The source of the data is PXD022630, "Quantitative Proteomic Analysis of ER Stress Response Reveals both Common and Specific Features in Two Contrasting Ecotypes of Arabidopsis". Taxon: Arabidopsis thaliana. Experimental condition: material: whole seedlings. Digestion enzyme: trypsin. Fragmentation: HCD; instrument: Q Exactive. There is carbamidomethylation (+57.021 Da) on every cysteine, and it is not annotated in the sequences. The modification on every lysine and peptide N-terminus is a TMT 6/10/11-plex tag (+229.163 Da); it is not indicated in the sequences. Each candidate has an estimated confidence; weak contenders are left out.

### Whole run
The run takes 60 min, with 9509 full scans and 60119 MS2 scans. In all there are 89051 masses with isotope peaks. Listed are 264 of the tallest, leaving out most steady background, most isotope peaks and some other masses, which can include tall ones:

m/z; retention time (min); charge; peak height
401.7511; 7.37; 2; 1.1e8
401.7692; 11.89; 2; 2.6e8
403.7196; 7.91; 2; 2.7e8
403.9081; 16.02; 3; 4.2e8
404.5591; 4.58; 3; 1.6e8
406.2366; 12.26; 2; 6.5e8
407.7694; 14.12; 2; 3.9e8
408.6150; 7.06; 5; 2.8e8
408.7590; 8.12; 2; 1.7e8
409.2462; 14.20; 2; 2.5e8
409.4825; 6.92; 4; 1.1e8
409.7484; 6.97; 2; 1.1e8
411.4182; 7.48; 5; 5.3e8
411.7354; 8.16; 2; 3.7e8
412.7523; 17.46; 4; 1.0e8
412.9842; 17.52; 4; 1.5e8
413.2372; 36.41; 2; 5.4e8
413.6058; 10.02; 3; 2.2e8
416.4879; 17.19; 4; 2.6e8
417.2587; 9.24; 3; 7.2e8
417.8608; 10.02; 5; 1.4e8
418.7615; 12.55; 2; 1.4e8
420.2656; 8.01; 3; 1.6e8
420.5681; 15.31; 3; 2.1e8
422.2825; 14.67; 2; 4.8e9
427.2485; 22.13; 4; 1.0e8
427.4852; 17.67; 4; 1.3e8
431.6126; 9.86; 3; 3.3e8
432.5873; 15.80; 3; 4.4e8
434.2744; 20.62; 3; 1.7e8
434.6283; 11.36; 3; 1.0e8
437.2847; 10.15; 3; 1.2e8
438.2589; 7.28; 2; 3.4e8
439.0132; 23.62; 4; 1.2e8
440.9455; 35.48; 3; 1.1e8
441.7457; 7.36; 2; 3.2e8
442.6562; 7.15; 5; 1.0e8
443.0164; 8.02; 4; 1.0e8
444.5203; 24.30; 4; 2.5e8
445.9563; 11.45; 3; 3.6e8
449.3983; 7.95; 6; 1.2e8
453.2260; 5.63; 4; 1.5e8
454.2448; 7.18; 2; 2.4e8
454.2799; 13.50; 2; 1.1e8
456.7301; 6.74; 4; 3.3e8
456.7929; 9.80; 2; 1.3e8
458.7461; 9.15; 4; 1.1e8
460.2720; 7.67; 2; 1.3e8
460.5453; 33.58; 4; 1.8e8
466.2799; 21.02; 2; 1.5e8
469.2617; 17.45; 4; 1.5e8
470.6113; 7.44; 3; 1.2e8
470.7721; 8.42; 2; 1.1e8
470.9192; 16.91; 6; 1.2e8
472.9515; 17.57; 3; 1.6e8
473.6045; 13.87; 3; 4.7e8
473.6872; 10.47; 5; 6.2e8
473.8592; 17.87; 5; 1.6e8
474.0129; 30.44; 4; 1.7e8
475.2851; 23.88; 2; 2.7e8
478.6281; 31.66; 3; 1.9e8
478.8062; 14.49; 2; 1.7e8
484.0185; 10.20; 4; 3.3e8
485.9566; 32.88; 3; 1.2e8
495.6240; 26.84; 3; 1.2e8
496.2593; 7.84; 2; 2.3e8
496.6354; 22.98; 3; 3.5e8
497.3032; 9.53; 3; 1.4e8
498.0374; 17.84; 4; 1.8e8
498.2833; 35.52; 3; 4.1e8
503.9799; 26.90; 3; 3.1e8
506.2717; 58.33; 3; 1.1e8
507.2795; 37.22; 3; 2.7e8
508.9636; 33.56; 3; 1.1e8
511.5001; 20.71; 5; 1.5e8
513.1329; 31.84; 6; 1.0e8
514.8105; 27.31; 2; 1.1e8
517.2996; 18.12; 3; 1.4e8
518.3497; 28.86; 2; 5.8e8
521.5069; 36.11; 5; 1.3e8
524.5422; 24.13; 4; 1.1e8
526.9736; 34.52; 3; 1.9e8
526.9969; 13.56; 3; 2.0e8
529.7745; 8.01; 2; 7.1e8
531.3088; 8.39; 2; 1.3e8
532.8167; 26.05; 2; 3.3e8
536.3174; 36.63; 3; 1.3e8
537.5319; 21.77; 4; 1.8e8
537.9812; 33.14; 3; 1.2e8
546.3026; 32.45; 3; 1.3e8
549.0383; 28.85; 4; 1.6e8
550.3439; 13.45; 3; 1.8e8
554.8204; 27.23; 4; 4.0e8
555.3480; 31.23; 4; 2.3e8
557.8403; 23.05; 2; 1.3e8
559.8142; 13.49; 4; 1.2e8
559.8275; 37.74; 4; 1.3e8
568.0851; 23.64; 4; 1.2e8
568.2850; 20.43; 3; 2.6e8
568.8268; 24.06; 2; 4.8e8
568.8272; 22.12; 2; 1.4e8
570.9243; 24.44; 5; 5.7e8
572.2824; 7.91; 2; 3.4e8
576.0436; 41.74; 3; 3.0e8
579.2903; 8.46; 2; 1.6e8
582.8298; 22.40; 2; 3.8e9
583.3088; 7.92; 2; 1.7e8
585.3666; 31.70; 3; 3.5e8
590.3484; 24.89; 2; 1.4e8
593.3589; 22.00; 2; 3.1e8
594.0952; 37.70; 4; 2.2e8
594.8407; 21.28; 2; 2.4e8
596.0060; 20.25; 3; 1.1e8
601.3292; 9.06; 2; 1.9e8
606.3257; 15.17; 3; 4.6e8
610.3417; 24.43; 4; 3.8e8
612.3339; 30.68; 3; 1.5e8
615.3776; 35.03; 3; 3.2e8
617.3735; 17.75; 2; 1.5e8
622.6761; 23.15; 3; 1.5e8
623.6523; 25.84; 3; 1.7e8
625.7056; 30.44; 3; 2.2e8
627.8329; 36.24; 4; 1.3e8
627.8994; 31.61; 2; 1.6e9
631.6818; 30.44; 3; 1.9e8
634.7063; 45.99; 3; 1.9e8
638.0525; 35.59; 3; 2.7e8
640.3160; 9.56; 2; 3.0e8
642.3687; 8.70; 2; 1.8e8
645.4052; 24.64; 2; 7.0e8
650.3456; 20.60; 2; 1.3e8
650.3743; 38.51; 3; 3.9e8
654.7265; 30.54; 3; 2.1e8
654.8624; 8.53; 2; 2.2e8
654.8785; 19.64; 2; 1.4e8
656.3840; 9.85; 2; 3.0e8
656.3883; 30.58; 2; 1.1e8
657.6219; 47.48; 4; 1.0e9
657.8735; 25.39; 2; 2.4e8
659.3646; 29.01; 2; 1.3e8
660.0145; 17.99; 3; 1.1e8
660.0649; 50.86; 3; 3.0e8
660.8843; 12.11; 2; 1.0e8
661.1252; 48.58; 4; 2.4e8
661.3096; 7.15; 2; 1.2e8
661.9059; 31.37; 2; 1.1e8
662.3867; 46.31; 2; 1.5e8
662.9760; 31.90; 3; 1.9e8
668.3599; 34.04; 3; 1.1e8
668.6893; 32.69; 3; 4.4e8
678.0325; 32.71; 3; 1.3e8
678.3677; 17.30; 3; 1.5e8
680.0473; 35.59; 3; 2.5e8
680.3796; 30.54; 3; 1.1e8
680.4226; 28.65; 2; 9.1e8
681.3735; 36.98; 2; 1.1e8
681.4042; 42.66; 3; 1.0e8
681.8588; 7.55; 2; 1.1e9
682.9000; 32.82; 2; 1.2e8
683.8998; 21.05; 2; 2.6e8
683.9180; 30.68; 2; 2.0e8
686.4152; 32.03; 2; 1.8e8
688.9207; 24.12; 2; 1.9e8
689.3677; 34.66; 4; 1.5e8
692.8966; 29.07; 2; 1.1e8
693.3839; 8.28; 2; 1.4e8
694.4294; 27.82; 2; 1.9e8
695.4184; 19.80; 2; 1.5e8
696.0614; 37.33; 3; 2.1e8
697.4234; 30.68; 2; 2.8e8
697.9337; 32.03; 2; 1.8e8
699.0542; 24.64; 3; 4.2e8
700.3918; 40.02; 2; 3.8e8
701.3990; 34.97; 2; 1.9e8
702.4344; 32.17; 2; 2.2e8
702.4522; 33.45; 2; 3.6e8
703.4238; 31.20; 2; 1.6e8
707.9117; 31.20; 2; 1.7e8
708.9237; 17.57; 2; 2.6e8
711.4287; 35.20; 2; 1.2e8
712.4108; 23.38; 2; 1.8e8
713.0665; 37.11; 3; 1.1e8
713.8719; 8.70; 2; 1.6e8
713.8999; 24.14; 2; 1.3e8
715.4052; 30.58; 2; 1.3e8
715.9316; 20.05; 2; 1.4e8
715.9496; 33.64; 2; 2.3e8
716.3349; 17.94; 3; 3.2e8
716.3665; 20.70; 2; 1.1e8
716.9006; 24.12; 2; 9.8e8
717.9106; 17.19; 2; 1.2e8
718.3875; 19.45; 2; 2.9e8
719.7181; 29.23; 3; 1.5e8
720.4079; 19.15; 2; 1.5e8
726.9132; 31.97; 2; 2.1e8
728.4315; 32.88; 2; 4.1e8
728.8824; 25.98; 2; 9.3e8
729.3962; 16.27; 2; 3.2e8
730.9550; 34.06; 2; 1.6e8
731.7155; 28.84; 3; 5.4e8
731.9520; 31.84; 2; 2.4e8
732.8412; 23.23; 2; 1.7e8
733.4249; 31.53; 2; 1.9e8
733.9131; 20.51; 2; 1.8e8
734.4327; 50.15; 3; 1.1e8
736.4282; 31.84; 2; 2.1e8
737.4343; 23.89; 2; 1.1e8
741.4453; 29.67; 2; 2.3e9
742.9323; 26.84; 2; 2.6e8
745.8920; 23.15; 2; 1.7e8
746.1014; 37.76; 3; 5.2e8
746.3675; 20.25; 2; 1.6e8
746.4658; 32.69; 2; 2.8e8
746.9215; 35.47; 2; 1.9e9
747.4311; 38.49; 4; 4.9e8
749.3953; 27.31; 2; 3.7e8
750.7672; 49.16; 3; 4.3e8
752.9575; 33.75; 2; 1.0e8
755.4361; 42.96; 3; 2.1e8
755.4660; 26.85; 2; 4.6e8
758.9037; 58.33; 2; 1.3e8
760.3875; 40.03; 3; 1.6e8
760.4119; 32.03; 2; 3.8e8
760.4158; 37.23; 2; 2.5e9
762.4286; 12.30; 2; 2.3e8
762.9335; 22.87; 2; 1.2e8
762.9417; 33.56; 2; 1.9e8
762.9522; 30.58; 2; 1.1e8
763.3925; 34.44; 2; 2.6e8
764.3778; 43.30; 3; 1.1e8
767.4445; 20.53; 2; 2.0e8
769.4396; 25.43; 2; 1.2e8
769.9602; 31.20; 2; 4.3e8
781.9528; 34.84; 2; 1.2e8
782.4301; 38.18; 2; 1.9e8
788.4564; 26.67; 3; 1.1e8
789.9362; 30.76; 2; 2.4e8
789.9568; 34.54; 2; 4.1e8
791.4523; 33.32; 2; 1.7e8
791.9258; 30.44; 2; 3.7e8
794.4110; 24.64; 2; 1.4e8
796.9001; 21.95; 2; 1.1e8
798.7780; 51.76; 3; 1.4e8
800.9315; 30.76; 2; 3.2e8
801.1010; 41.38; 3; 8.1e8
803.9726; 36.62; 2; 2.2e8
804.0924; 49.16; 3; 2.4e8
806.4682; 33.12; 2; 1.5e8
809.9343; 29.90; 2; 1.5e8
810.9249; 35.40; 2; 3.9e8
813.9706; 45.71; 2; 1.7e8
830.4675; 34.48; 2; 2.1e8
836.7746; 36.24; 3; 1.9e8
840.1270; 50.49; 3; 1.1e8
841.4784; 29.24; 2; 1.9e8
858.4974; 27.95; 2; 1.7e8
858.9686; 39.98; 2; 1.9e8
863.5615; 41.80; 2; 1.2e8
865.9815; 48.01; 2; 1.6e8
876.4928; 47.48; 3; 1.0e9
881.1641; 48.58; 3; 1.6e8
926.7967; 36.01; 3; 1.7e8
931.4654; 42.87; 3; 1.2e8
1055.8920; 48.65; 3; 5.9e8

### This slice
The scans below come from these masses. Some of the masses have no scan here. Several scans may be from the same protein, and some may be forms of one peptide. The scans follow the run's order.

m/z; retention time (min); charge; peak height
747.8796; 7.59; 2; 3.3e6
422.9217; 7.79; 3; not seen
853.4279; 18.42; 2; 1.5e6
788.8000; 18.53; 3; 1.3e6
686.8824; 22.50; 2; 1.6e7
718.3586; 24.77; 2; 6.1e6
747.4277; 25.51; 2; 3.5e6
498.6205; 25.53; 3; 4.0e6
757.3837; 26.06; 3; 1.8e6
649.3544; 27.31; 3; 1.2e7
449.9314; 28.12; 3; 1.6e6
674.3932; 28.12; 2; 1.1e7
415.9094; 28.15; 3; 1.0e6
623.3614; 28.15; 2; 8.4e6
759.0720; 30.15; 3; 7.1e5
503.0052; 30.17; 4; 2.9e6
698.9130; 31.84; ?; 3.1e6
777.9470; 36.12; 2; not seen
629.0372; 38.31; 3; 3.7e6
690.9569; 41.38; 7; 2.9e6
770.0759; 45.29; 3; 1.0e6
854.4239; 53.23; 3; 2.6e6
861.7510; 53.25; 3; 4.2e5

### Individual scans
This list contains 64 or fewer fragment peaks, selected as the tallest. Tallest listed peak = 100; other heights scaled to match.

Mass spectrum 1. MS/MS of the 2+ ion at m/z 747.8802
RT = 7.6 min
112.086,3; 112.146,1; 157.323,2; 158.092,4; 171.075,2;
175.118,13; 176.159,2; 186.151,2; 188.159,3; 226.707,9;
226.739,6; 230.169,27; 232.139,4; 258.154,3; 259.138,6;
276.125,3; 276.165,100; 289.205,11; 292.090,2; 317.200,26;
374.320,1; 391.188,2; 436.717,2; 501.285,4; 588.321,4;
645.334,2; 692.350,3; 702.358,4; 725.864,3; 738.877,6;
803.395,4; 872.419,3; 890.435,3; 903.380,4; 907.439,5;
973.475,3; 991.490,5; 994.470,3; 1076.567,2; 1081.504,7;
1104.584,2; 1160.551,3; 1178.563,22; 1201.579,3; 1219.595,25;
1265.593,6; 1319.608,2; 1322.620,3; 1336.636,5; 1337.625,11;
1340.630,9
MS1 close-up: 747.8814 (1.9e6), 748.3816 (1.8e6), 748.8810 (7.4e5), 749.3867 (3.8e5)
Shortlist:
#1 SPSSGGTSTLDTR (99%)
Identified fragments: imm. R-NH3 (112.086), y1-NH3 (158.092), y1 (175.118), tag ion (230.169), y2-H2O (258.154), y2-NH3 (259.138), y2 (276.165), a1 (289.205), b1 (317.200), y3 (391.188), b3 (501.285), b4 (588.321), b5 (645.334), y6 (692.350), b6 (702.358), parent-H2O²⁺ (738.877), b7 (803.395), b8-H2O (872.419), b8 (890.435), y9 (907.439), b9-H2O (973.475), b9 (991.490), y10 (994.470), a10 (1076.567), y11 (1081.504), b10 (1104.584), y12-H2O (1160.551), y12 (1178.563), b11-H2O (1201.579), b11 (1219.595)

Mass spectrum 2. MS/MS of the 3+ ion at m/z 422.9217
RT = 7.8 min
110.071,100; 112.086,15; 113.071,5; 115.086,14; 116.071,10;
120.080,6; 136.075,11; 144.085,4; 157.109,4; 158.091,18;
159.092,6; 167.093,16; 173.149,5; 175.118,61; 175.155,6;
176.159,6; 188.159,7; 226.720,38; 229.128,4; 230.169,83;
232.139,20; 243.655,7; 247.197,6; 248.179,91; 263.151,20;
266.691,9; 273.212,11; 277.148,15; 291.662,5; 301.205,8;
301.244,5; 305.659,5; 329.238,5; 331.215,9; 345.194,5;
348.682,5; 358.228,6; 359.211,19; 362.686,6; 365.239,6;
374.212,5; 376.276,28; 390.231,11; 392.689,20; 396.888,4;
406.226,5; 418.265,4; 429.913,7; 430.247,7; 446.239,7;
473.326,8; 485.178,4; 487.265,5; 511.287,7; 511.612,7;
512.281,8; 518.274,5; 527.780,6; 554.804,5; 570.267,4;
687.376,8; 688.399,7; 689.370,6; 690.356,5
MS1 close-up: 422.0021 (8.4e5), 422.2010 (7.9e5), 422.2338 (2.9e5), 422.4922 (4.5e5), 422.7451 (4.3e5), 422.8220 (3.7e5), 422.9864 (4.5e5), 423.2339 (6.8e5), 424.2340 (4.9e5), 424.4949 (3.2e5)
Shortlist: unidentified

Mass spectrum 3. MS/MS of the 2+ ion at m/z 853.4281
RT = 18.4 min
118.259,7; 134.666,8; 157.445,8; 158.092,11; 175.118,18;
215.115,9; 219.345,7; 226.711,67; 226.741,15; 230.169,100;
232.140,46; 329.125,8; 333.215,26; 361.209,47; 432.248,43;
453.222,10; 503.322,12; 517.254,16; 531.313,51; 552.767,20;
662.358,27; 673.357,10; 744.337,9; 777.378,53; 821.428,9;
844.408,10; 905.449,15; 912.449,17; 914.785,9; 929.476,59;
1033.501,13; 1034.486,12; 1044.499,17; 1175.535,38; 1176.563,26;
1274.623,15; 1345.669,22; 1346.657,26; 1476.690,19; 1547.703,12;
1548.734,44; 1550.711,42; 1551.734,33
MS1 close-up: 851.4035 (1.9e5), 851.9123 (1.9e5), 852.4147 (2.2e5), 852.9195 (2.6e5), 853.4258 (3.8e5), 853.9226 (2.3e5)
Shortlist:
#1 MAVMDQQAAVAEGR (99%)
Identified fragments: y1-NH3 (158.092), y1 (175.118), y2-NH3 (215.115), tag ion (230.169), y2 (232.140), a1 (333.215), b1 (361.209), b2 (432.248), a3 (503.322), b3 (531.313), b4 (662.358), y7 (673.357), b5 (777.378), parent-H2O²⁺ (844.408), b6 (905.449), y9-NH3 (912.449), y9 (929.476), b7 (1033.501), y10 (1044.499), b10 (1274.623), b11 (1345.669), b11 M+1 (1346.657)

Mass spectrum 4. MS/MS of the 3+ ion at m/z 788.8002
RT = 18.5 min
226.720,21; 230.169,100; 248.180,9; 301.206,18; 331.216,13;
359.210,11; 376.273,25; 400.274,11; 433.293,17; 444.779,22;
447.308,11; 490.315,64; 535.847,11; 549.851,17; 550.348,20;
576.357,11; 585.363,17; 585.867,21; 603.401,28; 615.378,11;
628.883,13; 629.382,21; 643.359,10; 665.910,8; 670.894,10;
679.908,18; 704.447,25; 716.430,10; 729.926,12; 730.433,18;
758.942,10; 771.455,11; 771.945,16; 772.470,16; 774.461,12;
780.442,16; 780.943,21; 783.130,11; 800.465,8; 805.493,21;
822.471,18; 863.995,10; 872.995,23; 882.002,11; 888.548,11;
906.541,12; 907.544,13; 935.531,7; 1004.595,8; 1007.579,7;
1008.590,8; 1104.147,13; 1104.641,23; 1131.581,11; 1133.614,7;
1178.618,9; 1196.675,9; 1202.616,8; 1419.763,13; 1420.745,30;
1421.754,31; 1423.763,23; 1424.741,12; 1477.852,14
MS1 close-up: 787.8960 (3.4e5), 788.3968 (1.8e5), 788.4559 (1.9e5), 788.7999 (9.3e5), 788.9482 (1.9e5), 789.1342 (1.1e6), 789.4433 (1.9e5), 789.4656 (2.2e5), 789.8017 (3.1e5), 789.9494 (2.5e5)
Shortlist:
#1 EATKPLASTTTTTIGGK (99%)
Identified fragments: tag ion (230.169), a1 (331.216), b1 (359.210), y1 (376.273), y2 (433.293), b4²⁺ (444.779), y3 (490.315), b6²⁺ (549.851), b6²⁺ M+1 (550.348), b7-H2O²⁺ (576.357), b7²⁺ (585.363), b7²⁺ M+1 (585.867), y4 (603.401), b8²⁺ (628.883), b9-NH3²⁺ (670.894), y5 (704.447), b10²⁺ (729.926), b10²⁺ M+1 (730.433), b11-H2O²⁺ (771.455), b11-NH3²⁺ (771.945), b11²⁺ (780.442), b11²⁺ M+1 (780.943), parent-NH3³⁺ (783.130), y6 (805.493), b12-NH3²⁺ (822.471), b13-NH3²⁺ (872.995), b4 (888.548), y7 (906.541), y7 M+1 (907.544), y8 (1007.579), y8 M+1 (1008.590)

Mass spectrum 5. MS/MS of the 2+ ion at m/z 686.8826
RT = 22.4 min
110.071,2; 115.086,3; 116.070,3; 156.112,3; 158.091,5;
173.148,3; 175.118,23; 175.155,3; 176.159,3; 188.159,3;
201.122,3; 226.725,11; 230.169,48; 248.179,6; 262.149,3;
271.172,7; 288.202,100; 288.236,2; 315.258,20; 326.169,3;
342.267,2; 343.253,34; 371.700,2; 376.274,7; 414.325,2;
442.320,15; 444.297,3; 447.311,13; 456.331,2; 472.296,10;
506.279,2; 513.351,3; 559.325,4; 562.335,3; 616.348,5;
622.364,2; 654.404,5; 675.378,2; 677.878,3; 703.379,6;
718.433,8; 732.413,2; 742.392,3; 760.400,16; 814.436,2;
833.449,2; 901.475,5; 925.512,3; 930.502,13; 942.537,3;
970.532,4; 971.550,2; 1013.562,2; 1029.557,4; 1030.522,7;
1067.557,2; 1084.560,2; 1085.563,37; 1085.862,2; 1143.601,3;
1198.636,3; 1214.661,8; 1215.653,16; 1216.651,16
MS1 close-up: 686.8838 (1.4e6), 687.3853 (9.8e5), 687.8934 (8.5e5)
Shortlist:
#1 IESGSGPLDIR (99%)
Identified fragments: y1-NH3 (158.091), y1 (175.118), tag ion (230.169), y2-NH3 (271.172), y2 (288.202), a1 (315.258), internal PLD (326.169), b1 (343.253), a2 (444.297), b2 (472.296), b3 (559.325), b4 (616.348), a5 (675.378), parent-H2O²⁺ (677.878), b5 (703.379), a6 (732.413), b6-H2O (742.392), b6 (760.400), y8 (814.436), y9 (901.475), a8 (942.537), b8 (970.532), b8 M+1 (971.550), b9-H2O (1067.557), b9 (1085.563), b10 (1198.636)

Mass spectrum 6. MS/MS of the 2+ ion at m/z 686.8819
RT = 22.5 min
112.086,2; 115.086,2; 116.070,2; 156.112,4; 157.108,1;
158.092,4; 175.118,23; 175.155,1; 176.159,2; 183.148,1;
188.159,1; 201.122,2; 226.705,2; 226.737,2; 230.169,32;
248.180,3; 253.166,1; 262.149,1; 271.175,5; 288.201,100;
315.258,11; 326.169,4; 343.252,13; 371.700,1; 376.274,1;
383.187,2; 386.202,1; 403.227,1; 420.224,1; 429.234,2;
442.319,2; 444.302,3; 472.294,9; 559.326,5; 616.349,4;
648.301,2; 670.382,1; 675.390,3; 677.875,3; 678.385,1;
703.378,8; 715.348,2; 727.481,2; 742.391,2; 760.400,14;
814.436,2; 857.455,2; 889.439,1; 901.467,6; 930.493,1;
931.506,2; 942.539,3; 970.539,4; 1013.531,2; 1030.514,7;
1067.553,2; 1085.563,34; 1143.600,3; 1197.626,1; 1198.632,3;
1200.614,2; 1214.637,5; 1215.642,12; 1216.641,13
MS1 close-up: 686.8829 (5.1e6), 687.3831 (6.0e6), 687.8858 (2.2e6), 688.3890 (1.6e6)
Same precursor as scan 5 and at about the same time. The peaks in common include that scan's b6, b8, b9, b10, y1, y2, y8 and y9.
Shortlist:
#1 IESGSGPLDIR (99%)
Identified fragments: imm. R-NH3 (112.086), y1-H2O (157.108), y1-NH3 (158.092), y1 (175.118), tag ion (230.169), y2-NH3 (271.175), y2 (288.201), a1 (315.258), internal PLD (326.169), b1 (343.252), internal GPLD (383.187), y3-NH3 (386.202), y3 (403.227), a2 (444.302), b2 (472.294), b3 (559.326), b4 (616.349), y6 (670.382), a5 (675.390), parent-H2O²⁺ (677.875), parent-H2O²⁺ M+1 (678.385), b5 (703.378), b6-H2O (742.391), b6 (760.400), y8 (814.436), b7 (857.455), y9 (901.467), a8 (942.539), b8 (970.539), y10 (1030.514), b9-H2O (1067.553), b9 (1085.563), b10 (1198.632)

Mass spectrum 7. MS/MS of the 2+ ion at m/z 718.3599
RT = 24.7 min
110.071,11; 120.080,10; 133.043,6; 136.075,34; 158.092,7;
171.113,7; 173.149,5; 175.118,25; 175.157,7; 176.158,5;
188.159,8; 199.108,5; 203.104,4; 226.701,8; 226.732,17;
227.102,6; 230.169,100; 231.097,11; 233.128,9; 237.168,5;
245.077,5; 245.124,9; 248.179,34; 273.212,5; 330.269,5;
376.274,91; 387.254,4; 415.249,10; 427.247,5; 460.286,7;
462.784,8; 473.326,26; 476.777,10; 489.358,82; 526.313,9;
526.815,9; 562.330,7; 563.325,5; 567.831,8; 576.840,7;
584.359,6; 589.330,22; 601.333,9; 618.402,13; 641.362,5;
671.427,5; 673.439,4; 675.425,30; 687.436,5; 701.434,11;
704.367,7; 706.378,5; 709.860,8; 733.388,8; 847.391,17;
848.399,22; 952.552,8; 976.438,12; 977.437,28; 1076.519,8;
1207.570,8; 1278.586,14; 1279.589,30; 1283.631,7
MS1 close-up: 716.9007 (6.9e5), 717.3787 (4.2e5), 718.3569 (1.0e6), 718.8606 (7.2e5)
Shortlist:
#1 GGAWMDEVVSR (90%)
Identified fragments: y1-NH3 (158.092), y1 (175.118), tag ion (230.169), y2-NH3 (245.124), a3 (387.254), b3 (415.249), y4 (460.286), y5 (589.330), b4 (601.333), y6 (704.367), parent-NH3²⁺ (709.860), b6 (847.391), b7 (976.438)

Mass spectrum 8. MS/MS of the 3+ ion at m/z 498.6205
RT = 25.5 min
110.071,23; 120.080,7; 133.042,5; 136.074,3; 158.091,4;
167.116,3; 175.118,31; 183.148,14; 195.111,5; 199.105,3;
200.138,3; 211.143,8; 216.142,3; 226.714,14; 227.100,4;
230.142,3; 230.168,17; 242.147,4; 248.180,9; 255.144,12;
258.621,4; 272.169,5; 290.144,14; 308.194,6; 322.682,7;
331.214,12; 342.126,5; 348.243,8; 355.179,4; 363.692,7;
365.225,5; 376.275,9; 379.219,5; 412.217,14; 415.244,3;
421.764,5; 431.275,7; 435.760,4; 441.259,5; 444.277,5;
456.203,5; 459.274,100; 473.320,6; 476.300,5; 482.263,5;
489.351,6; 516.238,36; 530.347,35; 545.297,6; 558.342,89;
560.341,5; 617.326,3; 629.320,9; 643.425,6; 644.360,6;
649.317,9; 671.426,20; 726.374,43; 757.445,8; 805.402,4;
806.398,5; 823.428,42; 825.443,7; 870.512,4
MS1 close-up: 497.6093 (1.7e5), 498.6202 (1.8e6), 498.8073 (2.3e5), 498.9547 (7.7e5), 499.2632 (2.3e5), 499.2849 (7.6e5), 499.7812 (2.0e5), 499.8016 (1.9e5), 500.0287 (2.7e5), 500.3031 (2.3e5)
Shortlist:
#1 TQVIPPLPEDR (99%)
Identified fragments: y1-NH3 (158.091), internal PP-CO (167.116), y1 (175.118), internal IP-CO (183.148), internal PP (195.111), internal PE-CO (199.105), internal IP (211.143), internal PE (227.100), tag ion (230.168), y4²⁺ (258.621), y2 (290.144), internal IPP (308.194), b1 (331.214), internal PED (342.126), y6-NH3²⁺ (355.179), y6²⁺ (363.692), y7²⁺ (412.217), a2 (431.275), b2-H2O (441.259), b2 (459.274), y4 (516.238), a3 (530.347), b3 (558.342), y5 (629.320), a4 (643.425), internal PPLPED (649.317), b4 (671.426), y6 (726.374), y7-NH3 (806.398), y7 (823.428)

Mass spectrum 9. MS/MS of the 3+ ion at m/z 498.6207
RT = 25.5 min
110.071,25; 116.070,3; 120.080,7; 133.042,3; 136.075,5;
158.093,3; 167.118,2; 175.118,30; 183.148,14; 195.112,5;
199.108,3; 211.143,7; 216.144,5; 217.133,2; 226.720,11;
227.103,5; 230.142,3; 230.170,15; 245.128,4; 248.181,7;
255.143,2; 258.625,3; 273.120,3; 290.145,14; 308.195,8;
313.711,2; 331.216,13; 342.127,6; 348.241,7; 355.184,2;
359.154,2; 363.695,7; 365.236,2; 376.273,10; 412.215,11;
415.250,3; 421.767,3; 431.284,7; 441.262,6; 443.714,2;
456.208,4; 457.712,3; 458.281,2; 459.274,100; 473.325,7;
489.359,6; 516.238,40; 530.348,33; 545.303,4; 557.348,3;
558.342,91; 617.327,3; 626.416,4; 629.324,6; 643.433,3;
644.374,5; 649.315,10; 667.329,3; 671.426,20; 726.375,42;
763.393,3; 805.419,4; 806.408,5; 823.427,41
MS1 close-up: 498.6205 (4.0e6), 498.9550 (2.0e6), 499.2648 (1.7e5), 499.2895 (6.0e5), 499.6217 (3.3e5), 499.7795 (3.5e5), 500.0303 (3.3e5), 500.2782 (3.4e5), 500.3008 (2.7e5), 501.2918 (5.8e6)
Same precursor as scan 8 and at about the same time. The peaks in common include that scan's y2, y4, y4²⁺, y5, y6, y6²⁺, y7 and y7²⁺.
Shortlist:
#1 TQVIPPLPEDR (99%)
Identified fragments: y1-NH3 (158.093), internal PP-CO (167.118), y1 (175.118), internal IP-CO (183.148), internal PP (195.112), internal PE-CO (199.108), internal IP (211.143), internal PE (227.103), tag ion (230.170), y4²⁺ (258.625), y2-NH3 (273.120), y2 (290.145), internal IPP (308.195), b1 (331.216), internal PED (342.127), y6²⁺ (363.695), y7²⁺ (412.215), a2 (431.284), b2-H2O (441.262), b2 (459.274), y4 (516.238), a3 (530.348), b3 (558.342), y5 (629.324), a4 (643.433), internal PPLPED (649.315), b4 (671.426), y6 (726.375), y7-H2O (805.419), y7-NH3 (806.408), y7 (823.427)

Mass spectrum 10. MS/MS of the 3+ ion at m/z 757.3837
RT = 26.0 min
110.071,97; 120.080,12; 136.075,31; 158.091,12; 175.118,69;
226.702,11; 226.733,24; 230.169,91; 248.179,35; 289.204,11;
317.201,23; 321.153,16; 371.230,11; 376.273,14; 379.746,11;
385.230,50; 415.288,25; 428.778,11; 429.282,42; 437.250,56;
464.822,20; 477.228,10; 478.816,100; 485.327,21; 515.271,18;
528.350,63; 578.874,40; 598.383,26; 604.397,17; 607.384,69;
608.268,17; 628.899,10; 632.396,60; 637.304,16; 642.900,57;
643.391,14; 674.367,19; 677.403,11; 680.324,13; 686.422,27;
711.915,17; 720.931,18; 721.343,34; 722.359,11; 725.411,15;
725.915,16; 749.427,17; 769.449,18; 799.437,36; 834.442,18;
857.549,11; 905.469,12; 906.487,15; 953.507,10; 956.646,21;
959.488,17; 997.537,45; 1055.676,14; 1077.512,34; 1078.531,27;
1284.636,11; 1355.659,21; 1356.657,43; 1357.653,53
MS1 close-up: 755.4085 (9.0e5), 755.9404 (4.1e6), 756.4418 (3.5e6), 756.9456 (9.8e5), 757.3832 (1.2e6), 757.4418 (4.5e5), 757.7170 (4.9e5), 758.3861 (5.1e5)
Shortlist:
#1 VVGFHMEEDPTPAAANLSR (90%)
Identified fragments: imm. H (110.071), imm. F (120.080), y1-NH3 (158.091), y1 (175.118), tag ion (230.169), b5²⁺ (385.230), b3 (485.327), b7²⁺ (515.271), a4 (604.397), b4 (632.396), b9²⁺ (637.304), b5 (769.449), y8 (799.437), y10 (997.537)

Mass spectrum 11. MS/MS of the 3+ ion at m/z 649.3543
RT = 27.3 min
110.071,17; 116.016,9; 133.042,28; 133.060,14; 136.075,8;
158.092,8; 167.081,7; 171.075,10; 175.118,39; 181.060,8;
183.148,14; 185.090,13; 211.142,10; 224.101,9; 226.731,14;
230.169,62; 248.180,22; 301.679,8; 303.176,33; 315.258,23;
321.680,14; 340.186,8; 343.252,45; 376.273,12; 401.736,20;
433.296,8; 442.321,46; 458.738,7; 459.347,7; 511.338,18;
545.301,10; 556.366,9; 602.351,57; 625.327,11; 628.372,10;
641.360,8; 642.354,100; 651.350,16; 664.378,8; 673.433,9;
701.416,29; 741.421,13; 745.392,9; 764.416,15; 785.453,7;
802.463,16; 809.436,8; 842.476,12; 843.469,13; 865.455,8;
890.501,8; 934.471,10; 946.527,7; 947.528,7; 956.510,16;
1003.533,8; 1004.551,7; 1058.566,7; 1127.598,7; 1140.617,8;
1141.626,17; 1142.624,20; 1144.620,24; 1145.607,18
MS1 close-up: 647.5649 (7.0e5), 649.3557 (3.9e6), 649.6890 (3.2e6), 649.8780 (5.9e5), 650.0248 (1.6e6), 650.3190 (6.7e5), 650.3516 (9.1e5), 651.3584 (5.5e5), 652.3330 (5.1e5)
Shortlist:
#1 IVCVTSGGTTVPLEQR (99%)
Identified fragments: imm. C(cam) (133.042), y1-NH3 (158.092), y1 (175.118), internal PL-CO (183.148), internal PL (211.142), tag ion (230.169), y2 (303.176), a1 (315.258), y5²⁺ (321.680), internal PLE (340.186), b1 (343.252), b2 (442.321), y4 (545.301), b3 (602.351), y5-NH3 (625.327), y5 (642.354), a4 (673.433), b4 (701.416), y6 (741.421), b5 (802.463), y7 (842.476), b7 (946.527), b7 M+1 (947.528), b8 (1003.533), b8 M+1 (1004.551)

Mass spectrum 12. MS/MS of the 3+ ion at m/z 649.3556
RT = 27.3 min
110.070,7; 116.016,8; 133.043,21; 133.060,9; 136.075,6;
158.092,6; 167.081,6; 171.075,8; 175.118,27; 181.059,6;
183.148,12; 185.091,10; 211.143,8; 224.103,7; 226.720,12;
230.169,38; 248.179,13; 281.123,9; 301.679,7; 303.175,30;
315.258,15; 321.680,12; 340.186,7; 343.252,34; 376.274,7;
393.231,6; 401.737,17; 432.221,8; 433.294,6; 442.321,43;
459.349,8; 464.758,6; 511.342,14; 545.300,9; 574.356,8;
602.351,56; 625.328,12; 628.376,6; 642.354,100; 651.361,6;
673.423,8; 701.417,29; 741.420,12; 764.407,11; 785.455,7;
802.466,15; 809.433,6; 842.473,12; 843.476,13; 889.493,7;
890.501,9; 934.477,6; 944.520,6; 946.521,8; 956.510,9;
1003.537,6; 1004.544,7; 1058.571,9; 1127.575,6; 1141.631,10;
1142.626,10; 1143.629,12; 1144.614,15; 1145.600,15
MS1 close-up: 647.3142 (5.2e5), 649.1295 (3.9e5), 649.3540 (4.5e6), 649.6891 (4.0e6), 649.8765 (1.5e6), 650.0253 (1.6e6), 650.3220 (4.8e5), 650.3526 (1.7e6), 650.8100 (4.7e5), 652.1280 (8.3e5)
Same precursor as scan 11 and at about the same time. Shared peaks include scan 11's b8, y1, y2, y4, y5, y5²⁺, y6 and y7.
Shortlist:
#1 IVCVTSGGTTVPLEQR (99%)
Identified fragments: imm. C(cam) (133.043), y1-NH3 (158.092), y1 (175.118), internal PL-CO (183.148), internal PL (211.143), tag ion (230.169), y2 (303.175), a1 (315.258), y5²⁺ (321.680), internal PLE (340.186), b1 (343.252), y3 (432.221), b2 (442.321), y4 (545.300), a3 (574.356), b3 (602.351), y5-NH3 (625.328), y5 (642.354), a4 (673.423), b4 (701.417), y6 (741.420), b5 (802.466), y7 (842.473), y7 M+1 (843.476), b6 (889.493), b7 (946.521), b8 (1003.537), b8 M+1 (1004.544), y11-NH3 (1127.575)

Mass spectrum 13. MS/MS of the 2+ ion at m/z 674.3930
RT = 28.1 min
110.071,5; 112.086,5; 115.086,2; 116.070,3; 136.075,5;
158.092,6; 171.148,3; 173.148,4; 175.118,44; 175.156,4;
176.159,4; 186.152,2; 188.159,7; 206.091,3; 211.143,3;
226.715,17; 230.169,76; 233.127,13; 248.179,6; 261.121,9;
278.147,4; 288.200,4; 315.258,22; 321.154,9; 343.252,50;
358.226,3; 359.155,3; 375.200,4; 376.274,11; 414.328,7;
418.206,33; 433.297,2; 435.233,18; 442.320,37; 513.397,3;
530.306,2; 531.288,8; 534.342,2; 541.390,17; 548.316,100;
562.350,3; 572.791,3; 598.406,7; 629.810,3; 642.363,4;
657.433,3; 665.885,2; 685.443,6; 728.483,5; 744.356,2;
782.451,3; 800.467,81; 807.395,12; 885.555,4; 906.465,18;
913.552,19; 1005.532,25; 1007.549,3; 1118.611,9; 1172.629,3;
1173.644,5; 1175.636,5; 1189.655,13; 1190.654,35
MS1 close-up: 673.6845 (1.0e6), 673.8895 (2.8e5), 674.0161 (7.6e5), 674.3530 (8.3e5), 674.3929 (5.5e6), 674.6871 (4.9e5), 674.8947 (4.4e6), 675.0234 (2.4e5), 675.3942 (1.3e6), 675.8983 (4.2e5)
Shortlist:
#1 LVVGSDLPYR (99%)
Identified fragments: imm. R-NH3 (112.086), imm. Y (136.075), y1-NH3 (158.092), y1 (175.118), internal LP (211.143), tag ion (230.169), internal PY-CO (233.127), internal PY (261.121), a1 (315.258), y2-NH3 (321.154), b1 (343.252), internal VGSD (359.155), a2 (414.328), y3-NH3 (418.206), y3 (435.233), b2 (442.320), a3 (513.397), y4-H2O (530.306), y4-NH3 (531.288), b3 (541.390), y4 (548.316), b4 (598.406), parent-NH3²⁺ (665.885), b5 (685.443), b6-H2O (782.451), b6 (800.467), y7 (807.395), a7 (885.555), y8 (906.465), b7 (913.552), y9 (1005.532)

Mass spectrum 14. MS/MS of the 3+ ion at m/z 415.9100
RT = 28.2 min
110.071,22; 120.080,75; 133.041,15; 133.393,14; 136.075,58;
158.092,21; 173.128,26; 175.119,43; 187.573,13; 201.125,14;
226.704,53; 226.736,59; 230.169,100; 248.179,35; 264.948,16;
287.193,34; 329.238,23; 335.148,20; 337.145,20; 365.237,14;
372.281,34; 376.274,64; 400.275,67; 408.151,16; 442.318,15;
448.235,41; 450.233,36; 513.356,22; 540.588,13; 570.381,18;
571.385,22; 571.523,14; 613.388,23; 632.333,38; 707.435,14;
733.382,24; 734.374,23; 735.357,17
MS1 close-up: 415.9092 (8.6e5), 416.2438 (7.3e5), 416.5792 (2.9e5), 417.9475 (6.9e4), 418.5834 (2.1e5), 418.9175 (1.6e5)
Shortlist:
#1 GLIGEVICR (99%)
Identified fragments: imm. C(cam) (133.041), y1-NH3 (158.092), y1 (175.119), tag ion (230.169), b1 (287.193), y2 (335.148), a2 (372.281), b2 (400.275), y3 (448.235), b3 (513.356), b4 (570.381)

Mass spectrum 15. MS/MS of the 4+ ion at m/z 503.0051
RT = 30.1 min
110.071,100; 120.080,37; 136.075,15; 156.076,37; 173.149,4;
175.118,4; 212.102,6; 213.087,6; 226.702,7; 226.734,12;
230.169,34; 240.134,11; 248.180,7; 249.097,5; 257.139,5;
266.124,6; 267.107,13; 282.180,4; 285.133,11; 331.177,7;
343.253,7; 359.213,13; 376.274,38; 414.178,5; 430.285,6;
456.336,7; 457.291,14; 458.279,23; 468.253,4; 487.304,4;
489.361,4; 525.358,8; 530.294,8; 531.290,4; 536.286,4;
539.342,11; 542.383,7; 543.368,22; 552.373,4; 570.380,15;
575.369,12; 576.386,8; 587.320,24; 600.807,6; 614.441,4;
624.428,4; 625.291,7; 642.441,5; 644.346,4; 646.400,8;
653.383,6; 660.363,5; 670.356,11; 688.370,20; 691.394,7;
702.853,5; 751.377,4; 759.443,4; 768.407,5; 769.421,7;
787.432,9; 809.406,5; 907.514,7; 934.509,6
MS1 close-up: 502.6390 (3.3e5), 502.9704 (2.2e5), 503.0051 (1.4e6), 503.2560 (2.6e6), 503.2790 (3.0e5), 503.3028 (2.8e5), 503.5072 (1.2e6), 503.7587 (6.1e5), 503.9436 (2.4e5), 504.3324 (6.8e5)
Shortlist:
#1 EVETVFHEFGHALQH (99%)
Identified fragments: imm. H (110.071), imm. F (120.080), y1 (156.076), tag ion (230.169), internal FH-CO (257.139), y2-H2O (266.124), y2-NH3 (267.107), internal FH (285.133), b1 (359.213), internal FHE (414.178), a2 (430.285), b2 (458.279), y4 (468.253), b7²⁺ (536.286), b3 (587.320), b8²⁺ (600.807), b4-H2O (670.356), b4 (688.370), b10²⁺ (702.853), a5 (759.443), b5-H2O (769.421), b5 (787.432), y7 (809.406), b6 (934.509)

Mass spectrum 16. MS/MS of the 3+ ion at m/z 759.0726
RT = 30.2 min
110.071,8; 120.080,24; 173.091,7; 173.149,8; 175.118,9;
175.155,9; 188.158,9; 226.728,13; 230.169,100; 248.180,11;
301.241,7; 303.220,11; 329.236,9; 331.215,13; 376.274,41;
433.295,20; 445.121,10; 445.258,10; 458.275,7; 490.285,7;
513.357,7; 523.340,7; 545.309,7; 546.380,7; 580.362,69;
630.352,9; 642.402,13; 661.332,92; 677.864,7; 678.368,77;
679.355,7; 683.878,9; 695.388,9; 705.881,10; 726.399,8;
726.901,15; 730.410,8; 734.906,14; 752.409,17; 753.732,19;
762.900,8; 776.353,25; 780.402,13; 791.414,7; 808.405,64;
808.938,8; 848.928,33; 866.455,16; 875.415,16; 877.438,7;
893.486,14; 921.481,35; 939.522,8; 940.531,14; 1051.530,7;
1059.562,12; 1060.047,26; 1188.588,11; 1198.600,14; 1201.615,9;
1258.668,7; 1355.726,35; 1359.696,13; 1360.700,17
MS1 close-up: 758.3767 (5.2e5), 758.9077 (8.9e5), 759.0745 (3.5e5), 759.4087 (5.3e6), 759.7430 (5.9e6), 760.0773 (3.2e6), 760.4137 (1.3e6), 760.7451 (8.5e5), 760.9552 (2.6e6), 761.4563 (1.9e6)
Shortlist: not identified

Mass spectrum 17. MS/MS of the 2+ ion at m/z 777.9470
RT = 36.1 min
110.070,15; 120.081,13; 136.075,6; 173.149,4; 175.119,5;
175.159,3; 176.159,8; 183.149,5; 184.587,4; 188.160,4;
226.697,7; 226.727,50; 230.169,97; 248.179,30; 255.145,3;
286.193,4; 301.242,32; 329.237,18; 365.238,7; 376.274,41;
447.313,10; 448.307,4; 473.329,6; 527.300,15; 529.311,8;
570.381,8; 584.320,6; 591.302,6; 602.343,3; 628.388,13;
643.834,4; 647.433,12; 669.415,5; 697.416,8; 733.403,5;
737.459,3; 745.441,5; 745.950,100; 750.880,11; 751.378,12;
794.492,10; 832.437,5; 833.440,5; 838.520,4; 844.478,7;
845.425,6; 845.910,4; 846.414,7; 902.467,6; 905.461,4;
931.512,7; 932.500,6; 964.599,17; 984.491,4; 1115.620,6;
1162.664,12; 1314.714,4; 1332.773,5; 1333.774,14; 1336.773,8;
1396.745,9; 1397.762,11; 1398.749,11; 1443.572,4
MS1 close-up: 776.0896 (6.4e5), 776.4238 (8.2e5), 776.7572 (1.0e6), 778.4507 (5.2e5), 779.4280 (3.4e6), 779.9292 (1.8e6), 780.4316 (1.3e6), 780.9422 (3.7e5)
Shortlist:
#1 VM[Oxidation]DGLFSLAK (99%)
Identified fragments: imm. F (120.081), tag ion (230.169), a1 (301.242), b1 (329.237), y1 (376.274), y2 (447.313), b3-CH4SO (527.300), b4-CH4SO (584.320), b3 (591.302), y4 (647.433), b5-CH4SO (697.416), parent-CH4SO²⁺ (745.950), y5 (794.492), b6-CH4SO (844.478), b7-CH4SO (931.512), b7-CH4SO M+1 (932.500), y7 (964.599), b9-CH4SO (1115.620), y9-CH4SO (1162.664)

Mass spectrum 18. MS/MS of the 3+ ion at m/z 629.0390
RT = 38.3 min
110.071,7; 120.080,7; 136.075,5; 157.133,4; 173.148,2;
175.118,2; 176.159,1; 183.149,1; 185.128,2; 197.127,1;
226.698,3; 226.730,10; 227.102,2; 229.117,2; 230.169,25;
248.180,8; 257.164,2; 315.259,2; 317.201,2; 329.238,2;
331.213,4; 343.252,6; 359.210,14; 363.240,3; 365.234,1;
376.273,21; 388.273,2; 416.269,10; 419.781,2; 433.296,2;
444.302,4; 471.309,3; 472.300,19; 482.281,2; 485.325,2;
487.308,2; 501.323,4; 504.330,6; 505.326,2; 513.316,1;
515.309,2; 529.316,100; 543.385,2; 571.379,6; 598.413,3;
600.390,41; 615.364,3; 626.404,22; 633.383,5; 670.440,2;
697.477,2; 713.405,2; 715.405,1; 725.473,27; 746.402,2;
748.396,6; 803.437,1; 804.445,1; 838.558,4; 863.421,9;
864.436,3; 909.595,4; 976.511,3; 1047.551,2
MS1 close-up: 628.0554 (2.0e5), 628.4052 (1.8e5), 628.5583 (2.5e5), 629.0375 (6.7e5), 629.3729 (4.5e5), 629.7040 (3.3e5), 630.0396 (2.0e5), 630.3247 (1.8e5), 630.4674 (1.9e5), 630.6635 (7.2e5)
Shortlist:
#1 LTVVWGM[Oxidation]INHLK (95%)
Identified fragments: imm. H (110.071), tag ion (230.169), a1 (315.259), b1 (343.252), y1 (376.273), b2 (444.302), y7²⁺ (529.316), b3 (543.385), y3 (626.404), b11-H2O²⁺ (746.402)

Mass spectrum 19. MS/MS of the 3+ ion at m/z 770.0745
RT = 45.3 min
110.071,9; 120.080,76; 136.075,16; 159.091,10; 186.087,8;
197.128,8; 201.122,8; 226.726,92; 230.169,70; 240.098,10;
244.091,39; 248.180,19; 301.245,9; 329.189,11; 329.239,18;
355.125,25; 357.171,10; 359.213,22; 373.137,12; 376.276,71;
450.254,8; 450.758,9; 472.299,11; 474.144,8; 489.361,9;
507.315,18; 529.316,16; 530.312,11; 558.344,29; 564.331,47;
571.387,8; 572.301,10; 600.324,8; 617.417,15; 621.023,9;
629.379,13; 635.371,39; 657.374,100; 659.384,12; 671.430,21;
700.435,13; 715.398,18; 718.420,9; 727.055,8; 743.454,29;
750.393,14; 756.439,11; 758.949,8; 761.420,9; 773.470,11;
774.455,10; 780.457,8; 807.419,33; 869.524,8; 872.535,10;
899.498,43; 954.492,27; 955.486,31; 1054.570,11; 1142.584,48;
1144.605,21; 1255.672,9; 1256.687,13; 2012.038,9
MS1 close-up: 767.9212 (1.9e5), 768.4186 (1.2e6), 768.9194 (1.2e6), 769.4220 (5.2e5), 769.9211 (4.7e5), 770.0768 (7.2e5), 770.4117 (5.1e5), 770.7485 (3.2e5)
Shortlist:
#1 ELGQLEQDLVFGDAGMK (99%)
Identified fragments: imm. F (120.080), internal GQ (186.087), tag ion (230.169), internal QD (244.091), internal EQD-H2O (355.125), internal QDL (357.171), b1 (359.213), internal EQD (373.137), y1 (376.276), b2 (472.299), y2 (507.315), b3 (529.316), b3 M+1 (530.312), y3 (564.331), a4 (629.379), y4 (635.371), b4 (657.374), y5 (750.393), y6 (807.419), b6 (899.498), y7 (954.492), y7 M+1 (955.486), b8 (1142.584), b9 (1255.672), b9 M+1 (1256.687)

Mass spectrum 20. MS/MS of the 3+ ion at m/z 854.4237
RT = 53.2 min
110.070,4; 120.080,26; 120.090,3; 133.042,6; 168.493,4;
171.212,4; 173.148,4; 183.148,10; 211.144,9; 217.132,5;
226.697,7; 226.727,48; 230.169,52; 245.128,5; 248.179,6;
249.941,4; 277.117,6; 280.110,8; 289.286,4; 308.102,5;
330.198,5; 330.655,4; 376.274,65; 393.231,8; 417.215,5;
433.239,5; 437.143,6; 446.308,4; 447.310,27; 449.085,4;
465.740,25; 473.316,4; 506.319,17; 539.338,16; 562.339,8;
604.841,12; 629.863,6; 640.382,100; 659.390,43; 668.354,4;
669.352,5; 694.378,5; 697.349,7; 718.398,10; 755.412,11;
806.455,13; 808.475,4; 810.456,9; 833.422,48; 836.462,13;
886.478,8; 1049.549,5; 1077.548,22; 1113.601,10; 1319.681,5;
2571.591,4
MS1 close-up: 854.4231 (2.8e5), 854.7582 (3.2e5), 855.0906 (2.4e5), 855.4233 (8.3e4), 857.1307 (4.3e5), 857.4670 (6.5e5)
Shortlist:
#1 YLPDDPFLECFEFPDAK (99%)
Identified fragments: imm. F (120.080), imm. C(cam) (133.042), tag ion (230.169), y4²⁺ (330.198), y1 (376.274), b1 (393.231), internal ECF (437.143), y2 (447.310), b2 (506.319), y3 (562.339), y4 (659.390), b4 (718.398), y5 (806.455), b5 (833.422), a7 (1049.549), b7 (1077.548), b9 (1319.681)

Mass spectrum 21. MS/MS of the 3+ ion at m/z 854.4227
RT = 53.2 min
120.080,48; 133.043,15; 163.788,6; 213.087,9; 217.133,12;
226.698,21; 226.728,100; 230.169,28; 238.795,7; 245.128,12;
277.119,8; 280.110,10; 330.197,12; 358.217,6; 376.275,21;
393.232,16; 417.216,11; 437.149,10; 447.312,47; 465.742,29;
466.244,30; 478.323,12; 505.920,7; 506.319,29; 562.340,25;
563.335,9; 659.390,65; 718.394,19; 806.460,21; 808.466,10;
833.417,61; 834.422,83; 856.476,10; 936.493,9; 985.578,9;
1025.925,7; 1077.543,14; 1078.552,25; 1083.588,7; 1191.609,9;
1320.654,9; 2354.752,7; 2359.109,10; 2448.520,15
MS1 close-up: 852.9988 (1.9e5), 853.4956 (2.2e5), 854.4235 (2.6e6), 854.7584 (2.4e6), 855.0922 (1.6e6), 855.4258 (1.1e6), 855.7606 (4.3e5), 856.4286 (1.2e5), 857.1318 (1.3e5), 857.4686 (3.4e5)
The same precursor as scan 20 and at about the same time. Shared peaks include scan 20's b5, b7, y1, y2, y3, y4, y4²⁺ and y5.
Shortlist:
#1 YLPDDPFLECFEFPDAK (99%)
Identified fragments: imm. F (120.080), imm. C(cam) (133.043), internal PD (213.087), internal PF-CO (217.133), tag ion (230.169), internal PF (245.128), internal FE (277.119), y4²⁺ (330.197), internal PFL (358.217), y1 (376.275), b1 (393.232), internal ECF (437.149), y2 (447.312), a2 (478.323), b2 (506.319), y3 (562.340), y3 M+1 (563.335), y4 (659.390), b4 (718.394), y5 (806.460), b5 (833.417), b7 (1077.543)

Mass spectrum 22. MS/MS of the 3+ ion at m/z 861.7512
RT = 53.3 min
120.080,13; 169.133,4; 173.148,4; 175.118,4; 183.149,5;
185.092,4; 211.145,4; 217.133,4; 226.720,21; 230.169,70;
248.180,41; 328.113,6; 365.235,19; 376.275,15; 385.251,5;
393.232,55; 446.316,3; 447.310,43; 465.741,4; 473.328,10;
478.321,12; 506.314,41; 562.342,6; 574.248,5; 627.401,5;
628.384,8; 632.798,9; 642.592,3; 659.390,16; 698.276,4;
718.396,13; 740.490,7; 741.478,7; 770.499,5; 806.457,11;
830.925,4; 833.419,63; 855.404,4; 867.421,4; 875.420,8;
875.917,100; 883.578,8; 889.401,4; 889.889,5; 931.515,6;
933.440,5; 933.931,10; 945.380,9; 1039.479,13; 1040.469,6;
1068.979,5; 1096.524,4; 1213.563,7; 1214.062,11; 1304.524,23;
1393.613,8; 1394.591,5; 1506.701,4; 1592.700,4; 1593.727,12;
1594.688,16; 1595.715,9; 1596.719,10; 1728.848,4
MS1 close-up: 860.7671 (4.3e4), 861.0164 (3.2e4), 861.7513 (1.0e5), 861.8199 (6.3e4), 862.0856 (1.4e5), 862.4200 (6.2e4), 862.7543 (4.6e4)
Compared with scan 20, the neutral mass is about 21.98 Da heavier. Recurring here: scan 20's b2, b4, b5, y1, y2, y3, y4 and y5.
Shortlist:
#1 YLPDDPFLECFEFPDAK + a sodium ion in place of a proton (+21.982 Da) (site open) (90%)
Identified fragments: imm. F (120.080), internal LP-CO (183.149), internal LP (211.145), tag ion (230.169), internal PDD (328.113), a1 (365.235), y1 (376.275), b1 (393.232), y2 (447.310), a2 (478.321), b2 (506.314), y3 (562.342), y8²⁺ (632.798), y4 (659.390), b4 (718.396), y5 (806.457), b5 (833.419), y12²⁺ (875.917), y13²⁺ (933.440), y13²⁺ M+1 (933.931), y15²⁺ (1039.479), y9 (1393.613), y10 (1506.701)

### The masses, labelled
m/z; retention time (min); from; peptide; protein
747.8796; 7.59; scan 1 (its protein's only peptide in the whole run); SPSSGGTSTLDTR; CID7 (rests on one peptide)
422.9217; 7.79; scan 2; unknown; -
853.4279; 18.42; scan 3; MAVMDQQAAVAEGR; hypothetical protein (A0A7G2DS91)
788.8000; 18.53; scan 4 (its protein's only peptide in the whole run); EATKPLASTTTTTIGGK; Apoptosis inhibitory protein 5 (API5) (A0A178VYT1) (rests on one peptide)
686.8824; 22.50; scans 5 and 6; IESGSGPLDIR; hypothetical protein (A0A7G2DS91) (or a close relative)
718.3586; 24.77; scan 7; GGAWMDEVVSR; OOP
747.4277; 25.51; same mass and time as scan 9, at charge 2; TQVIPPLPEDR; OOP (or a close relative)
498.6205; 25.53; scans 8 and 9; TQVIPPLPEDR; OOP (or a close relative)
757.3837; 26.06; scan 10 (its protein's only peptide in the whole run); VVGFHMEEDPTPAAANLSR; CUL4 (rests on one peptide)
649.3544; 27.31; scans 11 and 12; IVCVTSGGTTVPLEQR; hypothetical protein (A0A7G2DS91) (or a close relative)
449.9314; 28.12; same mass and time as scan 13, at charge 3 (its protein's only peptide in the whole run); LVVGSDLPYR; STL2P (rests on one peptide)
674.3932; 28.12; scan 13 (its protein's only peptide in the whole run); LVVGSDLPYR; STL2P (rests on one peptide)
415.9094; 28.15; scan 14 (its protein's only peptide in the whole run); GLIGEVICR; NDK1 (rests on one peptide)
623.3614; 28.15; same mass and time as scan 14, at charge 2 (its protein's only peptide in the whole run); GLIGEVICR; NDK1 (rests on one peptide)
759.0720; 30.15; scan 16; unknown; -
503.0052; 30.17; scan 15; EVETVFHEFGHALQH; OOP (or a close relative)
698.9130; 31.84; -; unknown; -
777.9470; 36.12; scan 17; VM[Oxidation]DGLFSLAK; OOP
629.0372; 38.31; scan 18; LTVVWGM[Oxidation]INHLK; OOP
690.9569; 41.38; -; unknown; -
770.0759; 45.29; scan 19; ELGQLEQDLVFGDAGMK; hypothetical protein (A0A7G2DS91)
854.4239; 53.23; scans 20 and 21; YLPDDPFLECFEFPDAK; hypothetical protein (A0A7G2DS91)
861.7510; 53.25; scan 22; YLPDDPFLECFEFPDAK, carrying a sodium ion in place of a proton (+21.982 Da) at an undetermined site; hypothetical protein (A0A7G2DS91)

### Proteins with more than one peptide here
- Scans 3, 5, 6, 11, 12, 19, 20, 21 and 22: 5 peptides of hypothetical protein (AT9943_LOCUS1053, A0A7G2DS91). These scans cover residues 1039-1054, 1097-1113, 1127-1140, 1193-1203 and 1675-1691 of its 1931 residues. 2 of the peptides could also come from a close relative.
- Scans 7, 8, 9, 15, 17 and 18: 5 peptides of Organellar oligopeptidase A, chloroplastic/mitochondrial (OOP, Q94AM1). These scans cover residues 157-168, 459-468, 518-528, 565-579 and 686-696 of its 791 residues. 2 of the peptides could also come from a close relative.